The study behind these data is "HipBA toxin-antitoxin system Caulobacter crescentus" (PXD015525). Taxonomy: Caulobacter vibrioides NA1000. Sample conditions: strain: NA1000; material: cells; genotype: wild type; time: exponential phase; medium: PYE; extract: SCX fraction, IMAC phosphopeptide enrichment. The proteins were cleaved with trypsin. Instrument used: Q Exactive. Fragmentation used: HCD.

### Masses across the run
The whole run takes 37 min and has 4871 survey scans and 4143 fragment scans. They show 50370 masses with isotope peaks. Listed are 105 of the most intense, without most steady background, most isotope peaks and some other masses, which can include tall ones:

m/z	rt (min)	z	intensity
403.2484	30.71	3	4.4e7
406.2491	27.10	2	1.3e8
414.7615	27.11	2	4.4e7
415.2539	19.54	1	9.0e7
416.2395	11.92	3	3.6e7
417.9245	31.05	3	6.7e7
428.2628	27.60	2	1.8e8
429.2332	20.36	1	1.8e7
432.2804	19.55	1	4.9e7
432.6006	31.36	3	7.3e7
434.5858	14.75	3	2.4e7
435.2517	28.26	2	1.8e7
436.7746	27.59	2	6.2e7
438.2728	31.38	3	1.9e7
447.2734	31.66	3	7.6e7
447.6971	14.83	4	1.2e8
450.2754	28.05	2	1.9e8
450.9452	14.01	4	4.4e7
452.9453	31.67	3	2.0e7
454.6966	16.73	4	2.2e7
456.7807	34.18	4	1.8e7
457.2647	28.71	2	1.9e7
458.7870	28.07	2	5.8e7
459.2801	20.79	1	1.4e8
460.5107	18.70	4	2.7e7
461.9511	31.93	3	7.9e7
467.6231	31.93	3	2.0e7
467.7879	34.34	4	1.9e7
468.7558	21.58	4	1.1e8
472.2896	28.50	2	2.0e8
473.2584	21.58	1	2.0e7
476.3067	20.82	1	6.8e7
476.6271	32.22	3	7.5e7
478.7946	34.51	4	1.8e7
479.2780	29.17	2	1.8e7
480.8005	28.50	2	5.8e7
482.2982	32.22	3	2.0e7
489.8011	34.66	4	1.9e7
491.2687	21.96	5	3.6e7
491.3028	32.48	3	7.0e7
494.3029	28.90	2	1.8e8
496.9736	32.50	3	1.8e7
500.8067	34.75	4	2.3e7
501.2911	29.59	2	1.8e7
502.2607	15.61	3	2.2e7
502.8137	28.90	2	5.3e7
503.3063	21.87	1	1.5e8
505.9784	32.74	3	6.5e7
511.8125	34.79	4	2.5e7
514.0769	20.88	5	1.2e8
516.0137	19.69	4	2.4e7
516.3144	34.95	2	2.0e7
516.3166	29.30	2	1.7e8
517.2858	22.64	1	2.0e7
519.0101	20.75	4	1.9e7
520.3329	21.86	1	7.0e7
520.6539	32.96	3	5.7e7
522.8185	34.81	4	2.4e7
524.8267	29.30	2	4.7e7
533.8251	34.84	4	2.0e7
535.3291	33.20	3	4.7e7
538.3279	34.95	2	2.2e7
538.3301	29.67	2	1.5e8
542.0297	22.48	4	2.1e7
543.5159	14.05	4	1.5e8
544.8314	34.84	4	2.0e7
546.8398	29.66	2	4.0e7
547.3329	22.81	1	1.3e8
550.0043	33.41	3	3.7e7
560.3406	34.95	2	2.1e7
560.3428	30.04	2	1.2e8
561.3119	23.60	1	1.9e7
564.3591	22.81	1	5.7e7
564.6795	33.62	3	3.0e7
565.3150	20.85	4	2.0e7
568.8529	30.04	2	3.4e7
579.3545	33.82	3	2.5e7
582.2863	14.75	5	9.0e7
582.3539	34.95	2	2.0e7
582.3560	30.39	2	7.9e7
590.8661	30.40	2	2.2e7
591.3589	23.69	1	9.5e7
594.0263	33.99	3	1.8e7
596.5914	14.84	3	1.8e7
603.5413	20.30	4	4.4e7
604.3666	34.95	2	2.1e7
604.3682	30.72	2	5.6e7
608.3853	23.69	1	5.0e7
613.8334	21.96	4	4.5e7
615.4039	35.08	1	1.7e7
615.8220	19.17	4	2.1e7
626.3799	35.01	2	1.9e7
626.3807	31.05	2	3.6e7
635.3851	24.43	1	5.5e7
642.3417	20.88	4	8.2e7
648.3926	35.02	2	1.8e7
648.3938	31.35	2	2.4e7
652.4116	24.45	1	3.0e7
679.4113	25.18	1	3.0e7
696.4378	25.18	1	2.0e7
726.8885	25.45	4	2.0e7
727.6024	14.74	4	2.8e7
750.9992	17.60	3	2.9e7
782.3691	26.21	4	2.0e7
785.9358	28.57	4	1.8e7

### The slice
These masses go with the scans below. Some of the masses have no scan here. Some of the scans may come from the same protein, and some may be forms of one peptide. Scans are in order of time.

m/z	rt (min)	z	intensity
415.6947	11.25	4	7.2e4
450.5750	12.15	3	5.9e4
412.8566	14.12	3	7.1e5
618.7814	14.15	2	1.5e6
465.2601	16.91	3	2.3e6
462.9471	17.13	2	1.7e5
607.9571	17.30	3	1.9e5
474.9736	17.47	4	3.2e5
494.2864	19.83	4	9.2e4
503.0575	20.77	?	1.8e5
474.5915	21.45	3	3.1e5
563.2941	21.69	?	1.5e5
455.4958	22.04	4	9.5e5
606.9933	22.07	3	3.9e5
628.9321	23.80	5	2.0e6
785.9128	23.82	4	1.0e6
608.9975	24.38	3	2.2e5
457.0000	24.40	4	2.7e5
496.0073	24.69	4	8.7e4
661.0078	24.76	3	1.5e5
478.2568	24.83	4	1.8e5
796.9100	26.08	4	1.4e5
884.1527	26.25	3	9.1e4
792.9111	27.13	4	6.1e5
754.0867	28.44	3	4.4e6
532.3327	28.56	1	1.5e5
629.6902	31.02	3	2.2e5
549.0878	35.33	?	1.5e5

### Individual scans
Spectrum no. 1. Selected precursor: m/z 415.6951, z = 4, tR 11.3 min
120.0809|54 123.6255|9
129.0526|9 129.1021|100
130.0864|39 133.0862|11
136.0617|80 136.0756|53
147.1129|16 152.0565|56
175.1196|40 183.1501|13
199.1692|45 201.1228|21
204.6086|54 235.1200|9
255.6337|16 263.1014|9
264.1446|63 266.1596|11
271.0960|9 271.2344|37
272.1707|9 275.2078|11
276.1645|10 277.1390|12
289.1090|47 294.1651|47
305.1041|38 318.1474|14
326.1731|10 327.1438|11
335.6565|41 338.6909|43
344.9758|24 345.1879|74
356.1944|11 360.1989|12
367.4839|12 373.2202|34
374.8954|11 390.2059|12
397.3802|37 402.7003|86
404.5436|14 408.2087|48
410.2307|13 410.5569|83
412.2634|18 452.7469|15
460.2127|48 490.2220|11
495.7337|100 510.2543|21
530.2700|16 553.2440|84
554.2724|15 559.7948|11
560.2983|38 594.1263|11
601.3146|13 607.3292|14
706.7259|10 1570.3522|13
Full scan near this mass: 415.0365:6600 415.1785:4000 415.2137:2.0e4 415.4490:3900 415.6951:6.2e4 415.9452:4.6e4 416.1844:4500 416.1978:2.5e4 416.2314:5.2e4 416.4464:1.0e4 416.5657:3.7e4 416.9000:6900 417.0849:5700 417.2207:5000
ID: RHNFDADDAAERSR
Assignment confidence: very high, 99%
From: Uncharacterized protein (CCNA_01717, A0A0H3C8N0)
Interpreted peaks: 175.1196 (y1); 345.1879 (y6^2); 402.7003 (y7^2); 460.2127 (y8^2); 495.7337 (y9^2); 553.2440 (y10^2); 294.1651 (b2); 408.2087 (b3); 204.6086 (b3^2); 335.6565 (b5^2); 530.2700 (y4-NH3); 277.1390 (b2-NH3); 327.1438 (b5-NH3^2); 120.0809 (F immonium)

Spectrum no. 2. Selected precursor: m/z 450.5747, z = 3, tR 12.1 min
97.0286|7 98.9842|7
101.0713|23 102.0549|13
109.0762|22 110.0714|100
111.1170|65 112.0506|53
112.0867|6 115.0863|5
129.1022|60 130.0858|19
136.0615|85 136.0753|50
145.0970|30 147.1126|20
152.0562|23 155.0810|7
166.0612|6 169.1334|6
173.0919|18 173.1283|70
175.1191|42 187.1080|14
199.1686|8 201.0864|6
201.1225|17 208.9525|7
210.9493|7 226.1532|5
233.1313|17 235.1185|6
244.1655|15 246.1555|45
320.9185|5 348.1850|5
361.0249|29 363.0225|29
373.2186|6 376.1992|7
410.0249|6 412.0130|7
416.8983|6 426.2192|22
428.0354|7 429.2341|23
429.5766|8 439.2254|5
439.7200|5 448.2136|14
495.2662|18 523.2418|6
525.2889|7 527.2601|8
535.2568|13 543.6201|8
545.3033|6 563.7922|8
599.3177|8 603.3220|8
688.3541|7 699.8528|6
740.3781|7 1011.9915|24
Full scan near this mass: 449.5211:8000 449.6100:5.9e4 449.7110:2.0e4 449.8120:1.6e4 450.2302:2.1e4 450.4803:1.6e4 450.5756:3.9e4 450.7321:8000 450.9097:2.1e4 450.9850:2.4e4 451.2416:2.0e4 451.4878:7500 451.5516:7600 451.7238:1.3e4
ID: M[+15.9949]IIVHHLNNSR
Assignment confidence: very high, 98%
From: glutathione transferase (CCNA_02936, A0A0H3CAC6)
Interpreted peaks: 175.1191 (y1); 376.1992 (y3); 603.3220 (y5); 740.3781 (y6); 439.2254 (y7^2); 545.3033 (y9^2); 233.1313 (a2); 110.0714 (H immonium); 112.0867 (R-NH3 immonium)

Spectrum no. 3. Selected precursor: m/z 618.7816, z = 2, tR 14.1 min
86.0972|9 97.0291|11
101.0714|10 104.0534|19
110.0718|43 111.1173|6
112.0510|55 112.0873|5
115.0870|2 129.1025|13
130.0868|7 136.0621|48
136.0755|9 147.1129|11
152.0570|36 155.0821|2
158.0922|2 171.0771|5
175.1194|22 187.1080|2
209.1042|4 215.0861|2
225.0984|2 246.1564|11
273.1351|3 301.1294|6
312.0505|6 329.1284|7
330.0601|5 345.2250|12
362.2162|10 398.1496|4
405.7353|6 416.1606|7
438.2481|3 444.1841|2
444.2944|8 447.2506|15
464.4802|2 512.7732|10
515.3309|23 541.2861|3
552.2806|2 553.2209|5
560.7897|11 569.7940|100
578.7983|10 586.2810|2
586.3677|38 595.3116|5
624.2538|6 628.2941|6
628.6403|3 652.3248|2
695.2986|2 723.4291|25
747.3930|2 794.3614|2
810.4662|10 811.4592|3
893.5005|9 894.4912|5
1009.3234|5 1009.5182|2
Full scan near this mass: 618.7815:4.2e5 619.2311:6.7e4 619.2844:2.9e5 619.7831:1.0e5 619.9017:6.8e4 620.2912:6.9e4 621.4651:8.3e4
ID: GGMT[+79.9663]SHAAVVAR
Assignment confidence: very high, 99%
From: Pyruvate, phosphate dikinase (CCNA_01538, A0A0H3C7L8)
Interpreted peaks: 175.1194 (y1); 246.1564 (y2); 345.2250 (y3); 444.2944 (y4); 515.3309 (y5); 586.3677 (y6); 723.4291 (y7); 362.2162 (y7^2); 810.4662 (y8); 405.7353 (y8^2); 158.0922 (y1-NH3); 893.5005 (y9-H3PO4); 447.2506 (y9-H3PO4^2); 512.7732 (y10-H3PO4^2); 541.2861 (y11-H3PO4^2); 329.1284 (b4-H3PO4); 416.1606 (b5-H3PO4); 553.2209 (b6-H3PO4); 624.2538 (b7-H3PO4); 695.2986 (b8-H3PO4); 794.3614 (b9-H3PO4); 569.7940 (precursor-H3PO4^2); 209.1042 (HA internal); 225.0984 (SH internal); 104.0534 (M immonium); 110.0718 (H immonium); 112.0873 (R-NH3 immonium)

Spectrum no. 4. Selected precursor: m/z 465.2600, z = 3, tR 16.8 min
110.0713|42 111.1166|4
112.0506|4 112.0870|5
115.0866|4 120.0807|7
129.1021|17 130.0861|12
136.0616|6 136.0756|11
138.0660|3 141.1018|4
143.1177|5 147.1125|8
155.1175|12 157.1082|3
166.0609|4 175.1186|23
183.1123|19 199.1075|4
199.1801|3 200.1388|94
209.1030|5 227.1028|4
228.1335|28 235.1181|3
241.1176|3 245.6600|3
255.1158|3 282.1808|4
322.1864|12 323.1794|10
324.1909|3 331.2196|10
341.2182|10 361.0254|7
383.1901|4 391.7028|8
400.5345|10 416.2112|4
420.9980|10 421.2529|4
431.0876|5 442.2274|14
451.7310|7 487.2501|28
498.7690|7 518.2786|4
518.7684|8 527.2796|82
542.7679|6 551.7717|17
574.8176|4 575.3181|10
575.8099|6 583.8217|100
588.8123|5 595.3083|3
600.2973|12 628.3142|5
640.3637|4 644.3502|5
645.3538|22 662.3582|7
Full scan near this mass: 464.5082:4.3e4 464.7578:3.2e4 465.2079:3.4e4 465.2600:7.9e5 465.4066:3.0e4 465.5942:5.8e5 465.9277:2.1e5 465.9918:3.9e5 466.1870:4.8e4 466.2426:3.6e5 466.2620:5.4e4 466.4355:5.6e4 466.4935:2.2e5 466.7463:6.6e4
ID: NLLGITHGAGERR
Assignment confidence: very high, 99%
From: Uncharacterized protein (CCNA_02436, A0A0H3CC34)
Interpreted peaks: 175.1186 (y1); 331.2196 (y2); 391.7028 (y7^2); 442.2274 (y8^2); 498.7690 (y9^2); 527.2796 (y10^2); 583.8217 (y11^2); 640.3637 (y12^2); 228.1335 (b2); 341.2182 (b3); 157.1082 (y1-H2O); 628.3142 (y6-NH3); 383.1901 (y7-NH3^2); 518.2786 (y10-H2O^2); 518.7684 (y10-NH3^2); 574.8176 (y11-H2O^2); 324.1909 (b3-NH3); 200.1388 (a2); 110.0713 (H immonium); 112.0870 (R-NH3 immonium)

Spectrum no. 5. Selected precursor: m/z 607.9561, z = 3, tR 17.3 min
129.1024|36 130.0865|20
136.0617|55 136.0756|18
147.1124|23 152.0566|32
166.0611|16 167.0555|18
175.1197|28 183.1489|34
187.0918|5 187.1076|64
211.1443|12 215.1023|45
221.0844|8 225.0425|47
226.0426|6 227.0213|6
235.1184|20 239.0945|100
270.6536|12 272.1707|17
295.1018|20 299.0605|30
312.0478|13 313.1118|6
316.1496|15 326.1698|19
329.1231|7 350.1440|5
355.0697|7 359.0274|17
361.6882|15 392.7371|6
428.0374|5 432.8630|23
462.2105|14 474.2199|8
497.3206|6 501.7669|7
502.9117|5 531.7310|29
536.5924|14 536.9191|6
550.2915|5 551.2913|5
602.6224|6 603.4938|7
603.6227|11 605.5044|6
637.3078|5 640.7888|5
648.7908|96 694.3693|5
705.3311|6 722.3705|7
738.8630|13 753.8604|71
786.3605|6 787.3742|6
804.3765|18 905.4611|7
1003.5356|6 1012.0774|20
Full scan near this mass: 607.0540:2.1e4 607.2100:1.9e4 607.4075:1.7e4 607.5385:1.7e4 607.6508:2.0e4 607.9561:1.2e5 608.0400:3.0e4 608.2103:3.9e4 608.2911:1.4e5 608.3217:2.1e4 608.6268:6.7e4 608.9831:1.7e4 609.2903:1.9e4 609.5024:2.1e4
ID: unidentified

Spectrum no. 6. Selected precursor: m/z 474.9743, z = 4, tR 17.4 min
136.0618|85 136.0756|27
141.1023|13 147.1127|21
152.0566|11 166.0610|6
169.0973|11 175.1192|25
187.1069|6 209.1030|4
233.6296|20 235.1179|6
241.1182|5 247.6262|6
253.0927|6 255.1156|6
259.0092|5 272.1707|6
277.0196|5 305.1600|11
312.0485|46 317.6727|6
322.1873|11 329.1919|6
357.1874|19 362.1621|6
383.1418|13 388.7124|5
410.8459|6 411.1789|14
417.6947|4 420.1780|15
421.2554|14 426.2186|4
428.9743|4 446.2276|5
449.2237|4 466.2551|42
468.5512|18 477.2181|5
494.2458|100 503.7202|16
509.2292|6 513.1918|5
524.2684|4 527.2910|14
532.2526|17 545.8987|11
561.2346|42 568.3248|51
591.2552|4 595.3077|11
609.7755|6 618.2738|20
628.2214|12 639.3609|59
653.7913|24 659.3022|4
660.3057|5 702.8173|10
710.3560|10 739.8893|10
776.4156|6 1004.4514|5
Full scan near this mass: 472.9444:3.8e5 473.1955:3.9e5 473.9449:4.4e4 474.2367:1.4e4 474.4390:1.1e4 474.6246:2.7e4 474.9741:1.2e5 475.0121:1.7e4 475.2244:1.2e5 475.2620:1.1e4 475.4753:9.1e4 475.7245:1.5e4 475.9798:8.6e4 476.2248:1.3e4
ID: REAHPAGDGDDHAFVFR
Assignment confidence: very high, 99%
From: Dihydrofolate reductase (CCNA_02210, A0A0H3C9U0)
Interpreted peaks: 175.1192 (y1); 322.1873 (y2); 421.2554 (y3); 568.3248 (y4); 639.3609 (y5); 776.4156 (y6); 388.7124 (y6^2); 446.2276 (y7^2); 532.2526 (y9^2); 618.2738 (y11^2); 653.7913 (y12^2); 468.5512 (y13^3); 357.1874 (b3); 494.2458 (b4); 247.6262 (b4^2); 417.6947 (b8^2); 503.7202 (b10^2); 561.2346 (b11^2); 420.1780 (b12^3); 305.1600 (y2-NH3); 477.2181 (b4-NH3); 329.1919 (a3); 466.2551 (a4); 141.1023 (PA-CO internal); 169.0973 (PA internal); 209.1030 (AH internal); 235.1179 (HP internal); 253.0927 (DH internal); 513.1918 (PAGDGD internal)

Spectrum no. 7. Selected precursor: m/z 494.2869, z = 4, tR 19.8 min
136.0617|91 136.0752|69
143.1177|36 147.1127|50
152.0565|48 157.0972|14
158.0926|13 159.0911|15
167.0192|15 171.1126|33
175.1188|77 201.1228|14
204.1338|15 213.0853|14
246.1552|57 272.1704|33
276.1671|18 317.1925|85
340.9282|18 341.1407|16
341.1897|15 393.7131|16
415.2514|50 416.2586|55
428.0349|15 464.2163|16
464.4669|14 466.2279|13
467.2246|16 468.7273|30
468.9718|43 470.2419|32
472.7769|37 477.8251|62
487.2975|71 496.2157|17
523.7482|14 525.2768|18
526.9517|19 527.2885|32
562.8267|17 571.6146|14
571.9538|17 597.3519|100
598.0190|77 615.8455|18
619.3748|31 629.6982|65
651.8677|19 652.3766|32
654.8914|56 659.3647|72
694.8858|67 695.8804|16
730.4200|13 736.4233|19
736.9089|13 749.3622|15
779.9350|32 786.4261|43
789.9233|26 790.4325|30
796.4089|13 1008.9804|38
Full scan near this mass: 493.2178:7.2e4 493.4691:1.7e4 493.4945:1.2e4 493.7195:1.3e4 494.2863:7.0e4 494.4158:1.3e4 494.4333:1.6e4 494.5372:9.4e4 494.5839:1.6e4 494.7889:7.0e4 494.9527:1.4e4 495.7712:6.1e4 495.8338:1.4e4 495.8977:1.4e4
ID: SPERPVALVRPDAVAVAAR
Assignment confidence: very high, 99%
From: ornithine decarboxylase (CCNA_00365, A0A0H3C6N1)
Interpreted peaks: 175.1188 (y1); 246.1552 (y2); 317.1925 (y3); 416.2586 (y4); 487.2975 (y5); 562.8267 (y11^2); 619.3748 (y12^2); 654.8914 (y13^2); 597.3519 (y17^3); 629.6982 (y18^3); 470.2419 (b4); 659.3647 (b12^2); 694.8858 (b13^2); 779.9350 (b15^2); 158.0926 (y1-NH3); 157.0972 (a2)

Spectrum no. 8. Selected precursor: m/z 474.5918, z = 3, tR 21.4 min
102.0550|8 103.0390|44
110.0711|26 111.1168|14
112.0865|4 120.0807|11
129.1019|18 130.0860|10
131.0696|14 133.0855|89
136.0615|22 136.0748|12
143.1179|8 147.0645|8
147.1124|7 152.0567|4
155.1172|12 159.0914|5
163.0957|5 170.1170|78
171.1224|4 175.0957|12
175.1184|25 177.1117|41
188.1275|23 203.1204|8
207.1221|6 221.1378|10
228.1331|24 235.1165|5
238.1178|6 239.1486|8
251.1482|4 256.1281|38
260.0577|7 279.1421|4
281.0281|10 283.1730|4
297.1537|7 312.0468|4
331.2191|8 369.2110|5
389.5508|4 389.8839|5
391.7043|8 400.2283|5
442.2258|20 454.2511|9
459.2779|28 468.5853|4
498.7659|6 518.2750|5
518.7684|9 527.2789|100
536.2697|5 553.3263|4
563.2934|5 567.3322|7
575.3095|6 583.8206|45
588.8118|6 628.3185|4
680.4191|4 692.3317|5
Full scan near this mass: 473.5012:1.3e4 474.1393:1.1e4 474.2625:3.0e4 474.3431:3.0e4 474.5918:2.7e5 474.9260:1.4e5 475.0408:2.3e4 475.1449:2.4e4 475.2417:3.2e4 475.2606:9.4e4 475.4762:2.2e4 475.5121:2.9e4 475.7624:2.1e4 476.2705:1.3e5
Compared with scan 4, the neutral mass is about 28.00 Da heavier. The peaks in common include that scan's y1, y2, y7^2, y8^2, y9^2, y10^2 and y11^2. Moved by the same mass: that scan's b2 to 256.1281, b3 to 369.2110.
ID: [+27.9949]-NLLGITHGAGERR
Assignment confidence: moderate, 75%
From: Uncharacterized protein (CCNA_02436, A0A0H3CC34), if the peptide is right
Interpreted peaks: 175.1184 (y1); 331.2191 (y2); 391.7043 (y7^2); 442.2258 (y8^2); 498.7659 (y9^2); 527.2789 (y10^2); 583.8206 (y11^2); 389.5508 (y11^3); 256.1281 (b2); 369.2110 (b3); 628.3185 (y6-NH3); 518.2750 (y10-H2O^2); 518.7684 (y10-NH3^2); 575.3095 (y11-NH3^2); 238.1178 (b2-H2O); 228.1331 (a2); 468.5853 (precursor-H2O^3); 102.0550 (E immonium); 110.0711 (H immonium); 112.0865 (R-NH3 immonium); 389.8839 (y11^3+i)

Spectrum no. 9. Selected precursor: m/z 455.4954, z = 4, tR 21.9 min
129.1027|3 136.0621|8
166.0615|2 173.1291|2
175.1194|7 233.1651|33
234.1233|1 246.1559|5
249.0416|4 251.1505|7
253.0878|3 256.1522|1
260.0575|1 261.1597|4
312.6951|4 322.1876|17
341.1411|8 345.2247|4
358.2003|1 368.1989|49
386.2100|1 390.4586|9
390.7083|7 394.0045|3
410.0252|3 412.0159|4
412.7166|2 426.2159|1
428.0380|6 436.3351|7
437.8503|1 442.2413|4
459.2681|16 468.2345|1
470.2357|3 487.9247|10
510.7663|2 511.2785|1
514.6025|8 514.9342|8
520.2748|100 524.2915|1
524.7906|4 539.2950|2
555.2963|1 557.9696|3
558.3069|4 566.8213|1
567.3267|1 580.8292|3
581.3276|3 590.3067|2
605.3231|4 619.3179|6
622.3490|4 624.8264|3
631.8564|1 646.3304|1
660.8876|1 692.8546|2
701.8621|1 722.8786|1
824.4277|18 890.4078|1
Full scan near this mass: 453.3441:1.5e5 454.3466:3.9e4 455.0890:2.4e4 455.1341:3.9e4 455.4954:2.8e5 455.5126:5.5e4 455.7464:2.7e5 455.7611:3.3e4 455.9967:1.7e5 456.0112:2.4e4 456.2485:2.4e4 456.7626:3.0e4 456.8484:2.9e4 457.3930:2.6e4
ID: FLPGREVLGDGAREFR
Assignment confidence: very high, 99%
From: Mitochondrial-type Fe-S cluster assembly protein NFU (CCNA_00060, A0A0H3C5V1)
Interpreted peaks: 175.1194 (y1); 322.1876 (y2); 368.1989 (y6^2); 510.7663 (y9^2); 624.8264 (y11^2); 487.9247 (y13^3); 520.2748 (y14^3); 390.4586 (y14^4); 557.9696 (y15^3); 261.1597 (b2); 590.3067 (y4-NH3); 890.4078 (y8-NH3); 233.1651 (a2); 442.2413 (GREV internal); 539.2950 (PGREV internal); 390.7083 (y14^4+i); 558.3069 (y15^3+i)

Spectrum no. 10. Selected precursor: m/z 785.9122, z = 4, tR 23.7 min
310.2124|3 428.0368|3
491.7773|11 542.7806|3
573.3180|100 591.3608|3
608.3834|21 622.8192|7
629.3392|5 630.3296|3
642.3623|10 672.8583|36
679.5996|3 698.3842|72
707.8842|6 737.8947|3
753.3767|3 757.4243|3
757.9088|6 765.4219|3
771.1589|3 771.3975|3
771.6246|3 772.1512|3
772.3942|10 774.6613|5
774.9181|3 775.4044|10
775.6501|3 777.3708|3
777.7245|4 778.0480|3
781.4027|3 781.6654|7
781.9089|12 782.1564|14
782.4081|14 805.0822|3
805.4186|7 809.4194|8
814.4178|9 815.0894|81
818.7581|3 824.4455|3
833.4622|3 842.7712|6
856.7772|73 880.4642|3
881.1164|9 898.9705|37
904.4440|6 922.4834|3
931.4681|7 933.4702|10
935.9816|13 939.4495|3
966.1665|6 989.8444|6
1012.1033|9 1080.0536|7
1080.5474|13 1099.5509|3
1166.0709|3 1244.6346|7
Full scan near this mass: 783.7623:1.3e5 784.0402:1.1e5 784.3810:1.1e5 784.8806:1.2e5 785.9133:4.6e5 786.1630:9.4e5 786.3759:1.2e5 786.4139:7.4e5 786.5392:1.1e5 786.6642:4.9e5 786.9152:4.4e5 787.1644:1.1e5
ID: LLAERDQRPSISFPADLTSQRADPMVAR
Assignment confidence: high, 90%
From: Membrane fusion protein (MFP) family protein (rsaE, A0A0H3C6E1)
Interpreted peaks: 573.3180 (y5); 672.8583 (y12^2); 814.4178 (y15^2); 931.4681 (y17^2); 1080.0536 (y20^2); 815.0894 (y22^3); 698.3842 (b6); 491.7773 (b8^2); 898.9705 (b16^2); 856.7772 (b23^3); 805.4186 (y15-H2O^2); 809.4194 (b7-NH3); 781.6654 (precursor-NH3^4); 1080.5474 (y20^2+i)

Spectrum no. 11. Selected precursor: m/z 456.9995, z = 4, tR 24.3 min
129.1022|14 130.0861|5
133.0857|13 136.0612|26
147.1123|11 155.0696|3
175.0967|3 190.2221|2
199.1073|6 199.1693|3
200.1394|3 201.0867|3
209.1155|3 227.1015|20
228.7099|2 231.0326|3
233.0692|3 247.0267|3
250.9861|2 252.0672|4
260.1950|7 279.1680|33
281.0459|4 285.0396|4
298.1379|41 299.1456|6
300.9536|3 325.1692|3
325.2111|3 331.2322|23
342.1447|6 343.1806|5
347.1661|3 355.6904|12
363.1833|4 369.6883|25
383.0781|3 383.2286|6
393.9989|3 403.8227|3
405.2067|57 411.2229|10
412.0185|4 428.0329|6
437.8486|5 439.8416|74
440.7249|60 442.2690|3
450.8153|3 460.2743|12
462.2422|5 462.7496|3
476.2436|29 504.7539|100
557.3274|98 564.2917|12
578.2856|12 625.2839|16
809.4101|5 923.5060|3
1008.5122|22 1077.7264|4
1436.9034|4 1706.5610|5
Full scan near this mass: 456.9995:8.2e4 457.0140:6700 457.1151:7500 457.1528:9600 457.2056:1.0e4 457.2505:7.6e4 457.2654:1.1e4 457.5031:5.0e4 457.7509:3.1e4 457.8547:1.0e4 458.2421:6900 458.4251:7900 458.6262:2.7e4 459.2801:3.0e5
ID: MAREHLAAAGFLPEALK
Assignment confidence: very high, 99%
From: Glycine--tRNA ligase beta subunit (glyS, A0A0H3C804)
Interpreted peaks: 147.1123 (y1); 260.1950 (y2); 331.2322 (y3); 460.2743 (y4); 557.3274 (y5); 279.1680 (y5^2); 625.2839 (b5); 369.6883 (b6^2); 809.4101 (b7); 405.2067 (b7^2); 440.7249 (b8^2); 476.2436 (b9^2); 504.7539 (b10^2); 578.2856 (b11^2); 129.1022 (y1-H2O); 130.0861 (y1-NH3); 442.2690 (y4-H2O); 199.1073 (PE-CO internal); 201.0867 (EA internal); 227.1015 (PE internal); 298.1379 (PEA internal); 411.2229 (LPEA internal)

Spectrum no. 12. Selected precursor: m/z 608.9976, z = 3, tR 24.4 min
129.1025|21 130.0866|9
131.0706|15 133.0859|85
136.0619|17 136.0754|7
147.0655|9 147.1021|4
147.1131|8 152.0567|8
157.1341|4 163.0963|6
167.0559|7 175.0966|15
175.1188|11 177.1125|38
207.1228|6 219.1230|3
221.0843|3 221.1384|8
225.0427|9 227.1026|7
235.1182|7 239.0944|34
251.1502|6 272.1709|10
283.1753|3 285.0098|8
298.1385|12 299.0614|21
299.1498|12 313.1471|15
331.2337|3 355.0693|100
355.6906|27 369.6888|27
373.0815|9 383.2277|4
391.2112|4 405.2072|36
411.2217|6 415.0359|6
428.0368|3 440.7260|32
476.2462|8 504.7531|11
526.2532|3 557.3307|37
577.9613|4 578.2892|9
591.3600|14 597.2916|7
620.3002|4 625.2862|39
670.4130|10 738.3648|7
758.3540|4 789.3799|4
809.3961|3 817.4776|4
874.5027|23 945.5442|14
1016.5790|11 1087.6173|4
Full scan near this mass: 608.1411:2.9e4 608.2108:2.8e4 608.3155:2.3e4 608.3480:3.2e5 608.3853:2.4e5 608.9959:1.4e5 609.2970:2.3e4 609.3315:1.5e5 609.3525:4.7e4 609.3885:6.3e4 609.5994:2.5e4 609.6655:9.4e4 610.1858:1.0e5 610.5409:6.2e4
Same neutral mass as scan 11, at another charge and at about the same time. Recurring here: that scan's b7^2, b8^2, b9^2, b10^2, b11^2, y1, y3 and y5.
ID: MAREHLAAAGFLPEALK
Assignment confidence: very high, 99%
From: Glycine--tRNA ligase beta subunit (glyS, A0A0H3C804)
Interpreted peaks: 147.1131 (y1); 331.2337 (y3); 557.3307 (y5); 670.4130 (y6); 817.4776 (y7); 874.5027 (y8); 945.5442 (y9); 1016.5790 (y10); 1087.6173 (y11); 625.2862 (b5); 313.1471 (b5^2); 738.3648 (b6); 369.6888 (b6^2); 809.3961 (b7); 405.2072 (b7^2); 440.7260 (b8^2); 476.2462 (b9^2); 504.7531 (b10^2); 578.2892 (b11^2); 129.1025 (y1-H2O); 130.0866 (y1-NH3); 597.2916 (a5); 298.1385 (PEA internal); 411.2217 (LPEA internal)

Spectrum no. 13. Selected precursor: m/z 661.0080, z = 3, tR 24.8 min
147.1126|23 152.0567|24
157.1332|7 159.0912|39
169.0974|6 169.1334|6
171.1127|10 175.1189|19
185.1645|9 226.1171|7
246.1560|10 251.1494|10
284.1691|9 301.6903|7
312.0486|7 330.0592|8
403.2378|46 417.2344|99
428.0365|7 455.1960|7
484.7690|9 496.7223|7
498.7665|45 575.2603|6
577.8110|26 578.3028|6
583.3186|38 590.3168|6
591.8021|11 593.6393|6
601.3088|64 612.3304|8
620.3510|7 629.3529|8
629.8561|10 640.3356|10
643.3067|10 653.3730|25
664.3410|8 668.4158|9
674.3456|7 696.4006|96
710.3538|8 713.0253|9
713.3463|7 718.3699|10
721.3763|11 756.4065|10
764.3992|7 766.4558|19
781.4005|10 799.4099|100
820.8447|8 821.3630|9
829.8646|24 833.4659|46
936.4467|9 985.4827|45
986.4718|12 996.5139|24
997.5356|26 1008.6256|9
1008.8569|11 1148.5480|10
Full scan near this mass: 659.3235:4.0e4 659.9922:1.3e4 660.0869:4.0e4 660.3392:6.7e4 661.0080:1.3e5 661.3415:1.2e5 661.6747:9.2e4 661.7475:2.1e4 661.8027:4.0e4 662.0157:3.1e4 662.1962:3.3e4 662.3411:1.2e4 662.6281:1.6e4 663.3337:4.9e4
ID: SRPIELHYWPTPNGWK
Assignment confidence: very high, 99%
From: Glutathione S-transferase (CCNA_02516, A0A0H3CAQ4)
Interpreted peaks: 147.1126 (y1); 601.3088 (y5); 799.4099 (y7); 985.4827 (y8); 1148.5480 (y9); 643.3067 (y10^2); 583.3186 (b5); 696.4006 (b6); 833.4659 (b7); 417.2344 (b7^2); 996.5139 (b8); 498.7665 (b8^2); 591.8021 (b9^2); 640.3356 (b10^2); 781.4005 (y7-H2O); 251.1494 (LH internal); 159.0912 (W immonium)

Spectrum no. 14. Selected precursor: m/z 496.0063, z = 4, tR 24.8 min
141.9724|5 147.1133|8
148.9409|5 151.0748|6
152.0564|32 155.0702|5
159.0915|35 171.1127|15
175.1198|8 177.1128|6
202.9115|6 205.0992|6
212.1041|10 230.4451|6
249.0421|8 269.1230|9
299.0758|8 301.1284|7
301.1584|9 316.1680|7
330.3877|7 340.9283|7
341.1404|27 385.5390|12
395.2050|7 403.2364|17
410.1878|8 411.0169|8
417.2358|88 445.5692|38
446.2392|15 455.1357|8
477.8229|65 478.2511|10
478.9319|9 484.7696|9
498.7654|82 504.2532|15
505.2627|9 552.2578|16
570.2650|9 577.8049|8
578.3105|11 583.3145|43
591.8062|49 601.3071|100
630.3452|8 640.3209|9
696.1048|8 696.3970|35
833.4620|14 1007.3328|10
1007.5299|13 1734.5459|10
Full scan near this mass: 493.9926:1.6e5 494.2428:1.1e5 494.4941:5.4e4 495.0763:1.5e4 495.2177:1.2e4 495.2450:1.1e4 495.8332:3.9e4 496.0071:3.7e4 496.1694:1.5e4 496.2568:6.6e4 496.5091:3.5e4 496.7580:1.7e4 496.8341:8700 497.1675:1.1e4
The same neutral mass as scan 13, in a different charge state and at about the same time. The peaks in common include scan 13's b6, b7, b7^2, b8^2, b9^2, b10^2, y1 and y5.
ID: SRPIELHYWPTPNGWK
Assignment confidence: very high, 99%
From: Glutathione S-transferase (CCNA_02516, A0A0H3CAQ4)
Interpreted peaks: 147.1133 (y1); 504.2532 (y4); 601.3071 (y5); 301.1584 (y5^2); 583.3145 (b5); 696.3970 (b6); 833.4620 (b7); 417.2358 (b7^2); 498.7654 (b8^2); 591.8062 (b9^2); 640.3209 (b10^2); 316.1680 (y2-NH3); 212.1041 (PN internal); 269.1230 (PNG internal); 301.1284 (HY internal); 159.0915 (W immonium)

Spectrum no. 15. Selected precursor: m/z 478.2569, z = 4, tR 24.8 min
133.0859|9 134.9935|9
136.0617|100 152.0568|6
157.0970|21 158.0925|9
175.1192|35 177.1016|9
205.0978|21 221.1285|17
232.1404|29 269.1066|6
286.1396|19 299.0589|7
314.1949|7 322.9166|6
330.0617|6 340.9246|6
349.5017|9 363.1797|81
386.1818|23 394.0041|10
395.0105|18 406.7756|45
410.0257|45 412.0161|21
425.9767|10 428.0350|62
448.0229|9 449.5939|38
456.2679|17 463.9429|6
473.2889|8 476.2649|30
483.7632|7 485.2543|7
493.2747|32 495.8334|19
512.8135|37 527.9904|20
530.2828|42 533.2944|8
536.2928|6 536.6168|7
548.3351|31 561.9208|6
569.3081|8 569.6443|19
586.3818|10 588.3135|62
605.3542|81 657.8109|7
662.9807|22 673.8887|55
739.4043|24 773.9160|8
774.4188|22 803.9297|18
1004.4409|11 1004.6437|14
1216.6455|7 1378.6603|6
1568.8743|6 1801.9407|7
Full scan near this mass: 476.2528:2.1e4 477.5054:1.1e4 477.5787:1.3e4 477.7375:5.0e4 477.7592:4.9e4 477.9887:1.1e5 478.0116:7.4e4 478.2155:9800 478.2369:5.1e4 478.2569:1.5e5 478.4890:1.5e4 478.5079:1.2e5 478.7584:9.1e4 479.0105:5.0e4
ID: FGVEMHNAPDLLLAARR
Assignment confidence: very high, 99%
From: ornithine decarboxylase (CCNA_00365, A0A0H3C6N1)
Interpreted peaks: 175.1192 (y1); 473.2889 (y4); 586.3818 (y5); 406.7756 (y7^2); 512.8135 (y9^2); 548.3351 (y10^2); 605.3542 (y11^2); 673.8887 (y12^2); 449.5939 (y12^3); 739.4043 (y13^2); 493.2747 (y13^3); 803.9297 (y14^2); 536.2928 (y14^3); 569.3081 (y15^3); 588.3135 (y16^3); 205.0978 (b2); 158.0925 (y1-NH3); 314.1949 (y2-NH3); 456.2679 (y4-NH3); 177.1016 (a2); 157.0970 (GV internal); 269.1066 (MH internal); 286.1396 (GVE internal)

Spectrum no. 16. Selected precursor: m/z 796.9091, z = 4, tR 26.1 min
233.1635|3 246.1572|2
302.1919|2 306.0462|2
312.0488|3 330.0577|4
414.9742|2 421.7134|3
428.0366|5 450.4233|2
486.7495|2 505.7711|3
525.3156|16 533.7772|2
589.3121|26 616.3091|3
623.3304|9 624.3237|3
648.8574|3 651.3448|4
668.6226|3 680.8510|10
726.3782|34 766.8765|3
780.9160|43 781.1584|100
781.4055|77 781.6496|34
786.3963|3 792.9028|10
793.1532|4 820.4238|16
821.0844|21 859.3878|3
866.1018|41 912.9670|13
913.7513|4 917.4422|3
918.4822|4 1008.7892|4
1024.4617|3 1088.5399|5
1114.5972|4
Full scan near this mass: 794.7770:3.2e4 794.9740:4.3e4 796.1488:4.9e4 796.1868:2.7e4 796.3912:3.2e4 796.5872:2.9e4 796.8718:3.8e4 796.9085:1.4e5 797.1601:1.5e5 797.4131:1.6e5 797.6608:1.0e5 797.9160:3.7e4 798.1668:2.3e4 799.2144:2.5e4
ID: [+27.9949]-LLAERDQRPSISFPADLTSQRADPM[+15.9949]VAR
Assignment confidence: very low, 35%
From: Membrane fusion protein (MFP) family protein (rsaE, A0A0H3C6E1), if the peptide is right
Interpreted peaks: 246.1572 (y2); 589.3121 (y5); 624.3237 (y11^2); 680.8510 (y12^2); 820.4238 (y22^3); 726.3782 (b6); 505.7711 (b8^2); 912.9670 (b16^2); 866.1018 (b23^3); 525.3156 (y5-CH4SO); 648.8574 (y12-CH4SO^2)

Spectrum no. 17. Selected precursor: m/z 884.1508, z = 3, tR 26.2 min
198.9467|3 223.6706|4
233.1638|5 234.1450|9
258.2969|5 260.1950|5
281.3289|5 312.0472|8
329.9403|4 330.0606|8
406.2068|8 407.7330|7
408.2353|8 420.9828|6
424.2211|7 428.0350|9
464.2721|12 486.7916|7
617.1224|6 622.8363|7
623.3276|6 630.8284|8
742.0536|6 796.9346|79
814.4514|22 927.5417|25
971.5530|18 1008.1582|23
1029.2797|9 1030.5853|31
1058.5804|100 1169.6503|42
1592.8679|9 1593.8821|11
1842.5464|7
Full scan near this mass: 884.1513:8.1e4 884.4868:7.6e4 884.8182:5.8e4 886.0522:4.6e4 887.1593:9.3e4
ID: FRGATPIALMPPGTAPTPIGSVNAVSK
Assignment confidence: low, 60%
From: Aminotransferase domain protein (CCNA_02496, A0A0H3CAN4), if the peptide is right
Interpreted peaks: 234.1450 (y2); 971.5530 (y10); 1169.6503 (y12); 1592.8679 (y17); 796.9346 (y17^2); 814.4514 (b8); 407.7330 (b8^2); 927.5417 (b9); 464.2721 (b9^2); 1058.5804 (b10); 1030.5853 (a10); 424.2211 (PPGTA internal); 1593.8821 (y17+i)

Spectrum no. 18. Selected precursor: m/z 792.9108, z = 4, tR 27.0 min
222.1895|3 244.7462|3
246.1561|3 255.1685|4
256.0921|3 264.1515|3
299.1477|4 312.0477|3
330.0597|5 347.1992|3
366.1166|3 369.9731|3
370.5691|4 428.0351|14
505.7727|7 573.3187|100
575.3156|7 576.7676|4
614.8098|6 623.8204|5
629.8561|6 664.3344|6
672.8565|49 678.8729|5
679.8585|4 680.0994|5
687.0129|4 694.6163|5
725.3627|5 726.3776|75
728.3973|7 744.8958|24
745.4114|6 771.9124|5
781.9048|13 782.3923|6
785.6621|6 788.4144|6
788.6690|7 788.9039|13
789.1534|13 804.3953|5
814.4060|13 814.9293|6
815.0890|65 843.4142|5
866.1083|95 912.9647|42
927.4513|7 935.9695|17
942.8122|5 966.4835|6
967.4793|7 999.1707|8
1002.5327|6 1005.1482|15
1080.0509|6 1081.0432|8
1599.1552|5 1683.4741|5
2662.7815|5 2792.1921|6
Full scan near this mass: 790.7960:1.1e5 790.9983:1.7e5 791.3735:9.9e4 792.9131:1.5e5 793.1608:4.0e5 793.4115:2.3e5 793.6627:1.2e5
ID: [+27.9949]-LLAERDQRPSISFPADLTSQRADPMVAR
Assignment confidence: very low, 35%
From: Membrane fusion protein (MFP) family protein (rsaE, A0A0H3C6E1), if the peptide is right
Interpreted peaks: 246.1561 (y2); 573.3187 (y5); 672.8565 (y12^2); 1080.0509 (y20^2); 815.0890 (y22^3); 255.1685 (b2); 726.3776 (b6); 505.7727 (b8^2); 912.9647 (b16^2); 866.1083 (b23^3); 788.4144 (precursor-H2O^4); 788.6690 (precursor-H2O^4+i)

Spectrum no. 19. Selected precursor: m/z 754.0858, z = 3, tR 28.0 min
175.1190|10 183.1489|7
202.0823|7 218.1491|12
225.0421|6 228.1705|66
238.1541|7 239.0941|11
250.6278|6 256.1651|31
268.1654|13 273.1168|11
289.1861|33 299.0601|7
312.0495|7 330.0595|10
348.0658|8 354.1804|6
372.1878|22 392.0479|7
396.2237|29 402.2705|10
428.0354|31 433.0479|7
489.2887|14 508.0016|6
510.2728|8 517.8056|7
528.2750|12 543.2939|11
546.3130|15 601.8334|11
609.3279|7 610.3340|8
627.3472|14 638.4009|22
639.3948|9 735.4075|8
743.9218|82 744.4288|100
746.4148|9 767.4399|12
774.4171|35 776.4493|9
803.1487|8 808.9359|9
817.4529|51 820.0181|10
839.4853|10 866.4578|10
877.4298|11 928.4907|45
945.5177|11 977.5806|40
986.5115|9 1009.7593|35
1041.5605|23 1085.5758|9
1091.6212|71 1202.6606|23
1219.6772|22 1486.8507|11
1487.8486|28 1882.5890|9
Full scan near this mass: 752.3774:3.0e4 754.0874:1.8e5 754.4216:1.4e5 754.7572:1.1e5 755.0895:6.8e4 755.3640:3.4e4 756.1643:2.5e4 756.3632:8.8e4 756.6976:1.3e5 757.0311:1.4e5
ID: [+27.9949]-KVNSAVFPGLQGGPLEHVIAAK
Assignment confidence: high, 85%
From: Serine hydroxymethyltransferase (glyA, Q9A8J6)
Interpreted peaks: 218.1491 (y2); 289.1861 (y3); 402.2705 (y4); 638.4009 (y6); 767.4399 (y7); 977.5806 (y9); 489.2887 (y9^2); 517.8056 (y10^2); 1091.6212 (y11); 546.3130 (y11^2); 1219.6772 (y12); 610.3340 (y12^2); 1486.8507 (y15); 743.9218 (y15^2); 817.4529 (y16^2); 256.1651 (b2); 528.2750 (b5); 627.3472 (b6); 774.4171 (b7); 928.4907 (b9); 1041.5605 (b10); 1202.6606 (y12-NH3); 601.8334 (y12-NH3^2); 735.4075 (y15-NH3^2); 808.9359 (y16-NH3^2); 238.1541 (b2-H2O); 510.2728 (b5-H2O); 609.3279 (b6-H2O); 228.1705 (a2); 746.4148 (a7); 202.0823 (NS internal); 268.1654 (PGL internal); 273.1168 (NSA internal); 372.1878 (VNSA internal); 396.2237 (PGLQ internal); 744.4288 (y15^2+i)

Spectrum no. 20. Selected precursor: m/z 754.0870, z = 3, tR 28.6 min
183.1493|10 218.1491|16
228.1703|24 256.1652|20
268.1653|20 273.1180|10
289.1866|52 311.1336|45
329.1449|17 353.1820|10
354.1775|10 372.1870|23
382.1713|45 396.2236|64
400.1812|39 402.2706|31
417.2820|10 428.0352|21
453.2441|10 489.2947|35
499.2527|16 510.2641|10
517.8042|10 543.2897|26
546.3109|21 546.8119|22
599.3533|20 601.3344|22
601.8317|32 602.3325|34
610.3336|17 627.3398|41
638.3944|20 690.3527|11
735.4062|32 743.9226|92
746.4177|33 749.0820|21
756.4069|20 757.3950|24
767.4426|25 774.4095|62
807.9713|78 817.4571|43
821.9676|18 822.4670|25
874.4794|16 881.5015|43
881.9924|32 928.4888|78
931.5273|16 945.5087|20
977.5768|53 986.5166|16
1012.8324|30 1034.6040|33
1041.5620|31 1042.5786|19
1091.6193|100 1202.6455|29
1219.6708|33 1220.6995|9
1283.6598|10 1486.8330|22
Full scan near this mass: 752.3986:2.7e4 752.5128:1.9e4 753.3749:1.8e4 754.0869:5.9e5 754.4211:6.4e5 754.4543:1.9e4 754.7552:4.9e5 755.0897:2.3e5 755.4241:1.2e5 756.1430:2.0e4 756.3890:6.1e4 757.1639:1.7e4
The same precursor as scan 19. The peaks in common include that scan's y10^2, y11, y11^2, y12, y12^2, y15, y15^2 and y16^2.
ID: [+27.9949]-KVNSAVFPGLQGGPLEHVIAAK
Assignment confidence: moderate, 80%
From: Serine hydroxymethyltransferase (glyA, Q9A8J6), if the peptide is right
Interpreted peaks: 218.1491 (y2); 289.1866 (y3); 402.2706 (y4); 638.3944 (y6); 767.4426 (y7); 977.5768 (y9); 489.2947 (y9^2); 1034.6040 (y10); 517.8042 (y10^2); 1091.6193 (y11); 546.3109 (y11^2); 1219.6708 (y12); 610.3336 (y12^2); 1486.8330 (y15); 743.9226 (y15^2); 817.4571 (y16^2); 256.1652 (b2); 627.3398 (b6); 774.4095 (b7); 928.4888 (b9); 1041.5620 (b10); 1283.6598 (b13); 986.5166 (b19^2); 1202.6455 (y12-NH3); 601.3344 (y12-H2O^2); 601.8317 (y12-NH3^2); 735.4062 (y15-NH3^2); 353.1820 (b3-NH3); 510.2641 (b5-H2O); 756.4069 (b7-H2O); 757.3950 (b7-NH3); 228.1703 (a2); 599.3533 (a6); 746.4177 (a7); 268.1653 (PGL internal); 273.1180 (NSA internal); 372.1870 (VNSA internal); 396.2236 (PGLQ internal); 453.2441 (PGLQG internal); 546.8119 (y11^2+i); 602.3325 (y12-NH3^2+i)

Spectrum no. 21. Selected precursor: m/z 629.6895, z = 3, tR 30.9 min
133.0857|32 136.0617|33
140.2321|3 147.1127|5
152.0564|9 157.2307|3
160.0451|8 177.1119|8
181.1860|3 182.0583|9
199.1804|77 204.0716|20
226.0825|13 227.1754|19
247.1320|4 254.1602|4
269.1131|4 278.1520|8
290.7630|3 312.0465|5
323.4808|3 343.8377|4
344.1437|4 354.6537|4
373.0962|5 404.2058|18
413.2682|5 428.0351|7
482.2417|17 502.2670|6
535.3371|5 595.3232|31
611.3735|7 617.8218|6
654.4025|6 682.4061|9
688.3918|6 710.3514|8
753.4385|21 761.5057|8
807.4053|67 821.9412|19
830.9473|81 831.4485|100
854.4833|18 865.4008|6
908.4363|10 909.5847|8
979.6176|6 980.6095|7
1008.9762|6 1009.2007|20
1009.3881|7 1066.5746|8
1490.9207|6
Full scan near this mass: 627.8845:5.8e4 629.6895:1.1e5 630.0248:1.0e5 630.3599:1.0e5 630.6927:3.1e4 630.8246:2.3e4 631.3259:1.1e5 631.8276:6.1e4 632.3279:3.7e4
ID: IIPRLPAFATPDLGFMK
Assignment confidence: very high, 99%
From: Aminotransferase domain protein (CCNA_02496, A0A0H3CAN4)
Interpreted peaks: 147.1127 (y1); 278.1520 (y2); 482.2417 (y4); 595.3232 (y5); 710.3514 (y6); 807.4053 (y7); 404.2058 (y7^2); 830.9473 (y15^2); 227.1754 (b2); 761.5057 (b7); 979.6176 (b9); 821.9412 (y15-H2O^2); 199.1804 (a2); 254.1602 (PR internal); 535.3371 (PRLPA internal); 682.4061 (PRLPAF internal); 831.4485 (y15^2+i)

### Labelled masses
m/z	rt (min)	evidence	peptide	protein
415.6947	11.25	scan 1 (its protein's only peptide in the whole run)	RHNFDADDAAERSR	Uncharacterized protein (A0A0H3C8N0) (rests on one peptide)
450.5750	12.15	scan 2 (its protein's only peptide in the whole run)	M[+15.9949]IIVHHLNNSR	glutathione transferase (A0A0H3CAC6) (rests on one peptide)
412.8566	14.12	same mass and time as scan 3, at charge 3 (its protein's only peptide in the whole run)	GGMT[+79.9663]SHAAVVAR	Pyruvate, phosphate dikinase (A0A0H3C7L8) (rests on one peptide)
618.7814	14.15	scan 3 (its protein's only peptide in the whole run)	GGMT[+79.9663]SHAAVVAR	Pyruvate, phosphate dikinase (A0A0H3C7L8) (rests on one peptide)
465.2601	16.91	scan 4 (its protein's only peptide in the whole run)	NLLGITHGAGERR	Uncharacterized protein (A0A0H3CC34) (rests on one peptide)
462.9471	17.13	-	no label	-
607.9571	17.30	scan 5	no label	-
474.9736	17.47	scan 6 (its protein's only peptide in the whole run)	REAHPAGDGDDHAFVFR	Dihydrofolate reductase (A0A0H3C9U0) (rests on one peptide)
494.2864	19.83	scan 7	SPERPVALVRPDAVAVAAR	ornithine decarboxylase (A0A0H3C6N1)
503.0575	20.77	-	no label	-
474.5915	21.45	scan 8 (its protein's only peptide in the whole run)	[+27.9949]-NLLGITHGAGERR (uncertain)	Uncharacterized protein (A0A0H3CC34), if the peptide is right (rests on one peptide)
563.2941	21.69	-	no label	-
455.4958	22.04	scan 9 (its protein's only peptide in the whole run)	FLPGREVLGDGAREFR	Mitochondrial-type Fe-S cluster assembly protein NFU (A0A0H3C5V1) (rests on one peptide)
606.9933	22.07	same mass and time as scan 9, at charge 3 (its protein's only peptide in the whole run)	FLPGREVLGDGAREFR	Mitochondrial-type Fe-S cluster assembly protein NFU (A0A0H3C5V1) (rests on one peptide)
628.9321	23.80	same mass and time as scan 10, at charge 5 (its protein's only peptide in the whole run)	LLAERDQRPSISFPADLTSQRADPMVAR	rsaE (rests on one peptide)
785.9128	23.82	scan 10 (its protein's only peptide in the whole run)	LLAERDQRPSISFPADLTSQRADPMVAR	rsaE (rests on one peptide)
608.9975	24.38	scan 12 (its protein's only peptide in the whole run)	MAREHLAAAGFLPEALK	glyS (rests on one peptide)
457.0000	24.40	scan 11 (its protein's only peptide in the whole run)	MAREHLAAAGFLPEALK	glyS (rests on one peptide)
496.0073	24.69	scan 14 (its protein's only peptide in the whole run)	SRPIELHYWPTPNGWK	Glutathione S-transferase (A0A0H3CAQ4) (rests on one peptide)
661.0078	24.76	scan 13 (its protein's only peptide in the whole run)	SRPIELHYWPTPNGWK	Glutathione S-transferase (A0A0H3CAQ4) (rests on one peptide)
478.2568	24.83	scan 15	FGVEMHNAPDLLLAARR	ornithine decarboxylase (A0A0H3C6N1)
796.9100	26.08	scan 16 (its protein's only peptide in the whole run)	[+27.9949]-LLAERDQRPSISFPADLTSQRADPM[+15.9949]VAR (only a guess)	rsaE, if the peptide is right (rests on one peptide)
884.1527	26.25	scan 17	FRGATPIALMPPGTAPTPIGSVNAVSK (uncertain)	Aminotransferase domain protein (A0A0H3CAN4), if the peptide is right
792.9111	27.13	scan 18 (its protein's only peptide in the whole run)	[+27.9949]-LLAERDQRPSISFPADLTSQRADPMVAR (only a guess)	rsaE, if the peptide is right (rests on one peptide)
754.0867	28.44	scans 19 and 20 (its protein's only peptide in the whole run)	[+27.9949]-KVNSAVFPGLQGGPLEHVIAAK	glyA (rests on one peptide)
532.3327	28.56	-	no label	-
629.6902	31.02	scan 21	IIPRLPAFATPDLGFMK	Aminotransferase domain protein (A0A0H3CAN4)
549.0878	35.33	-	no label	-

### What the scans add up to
- Scans 7 and 15: 2 peptides of ornithine decarboxylase (CCNA_00365, A0A0H3C6N1). These scans cover residues 15-33 and 153-169 of its 419 residues.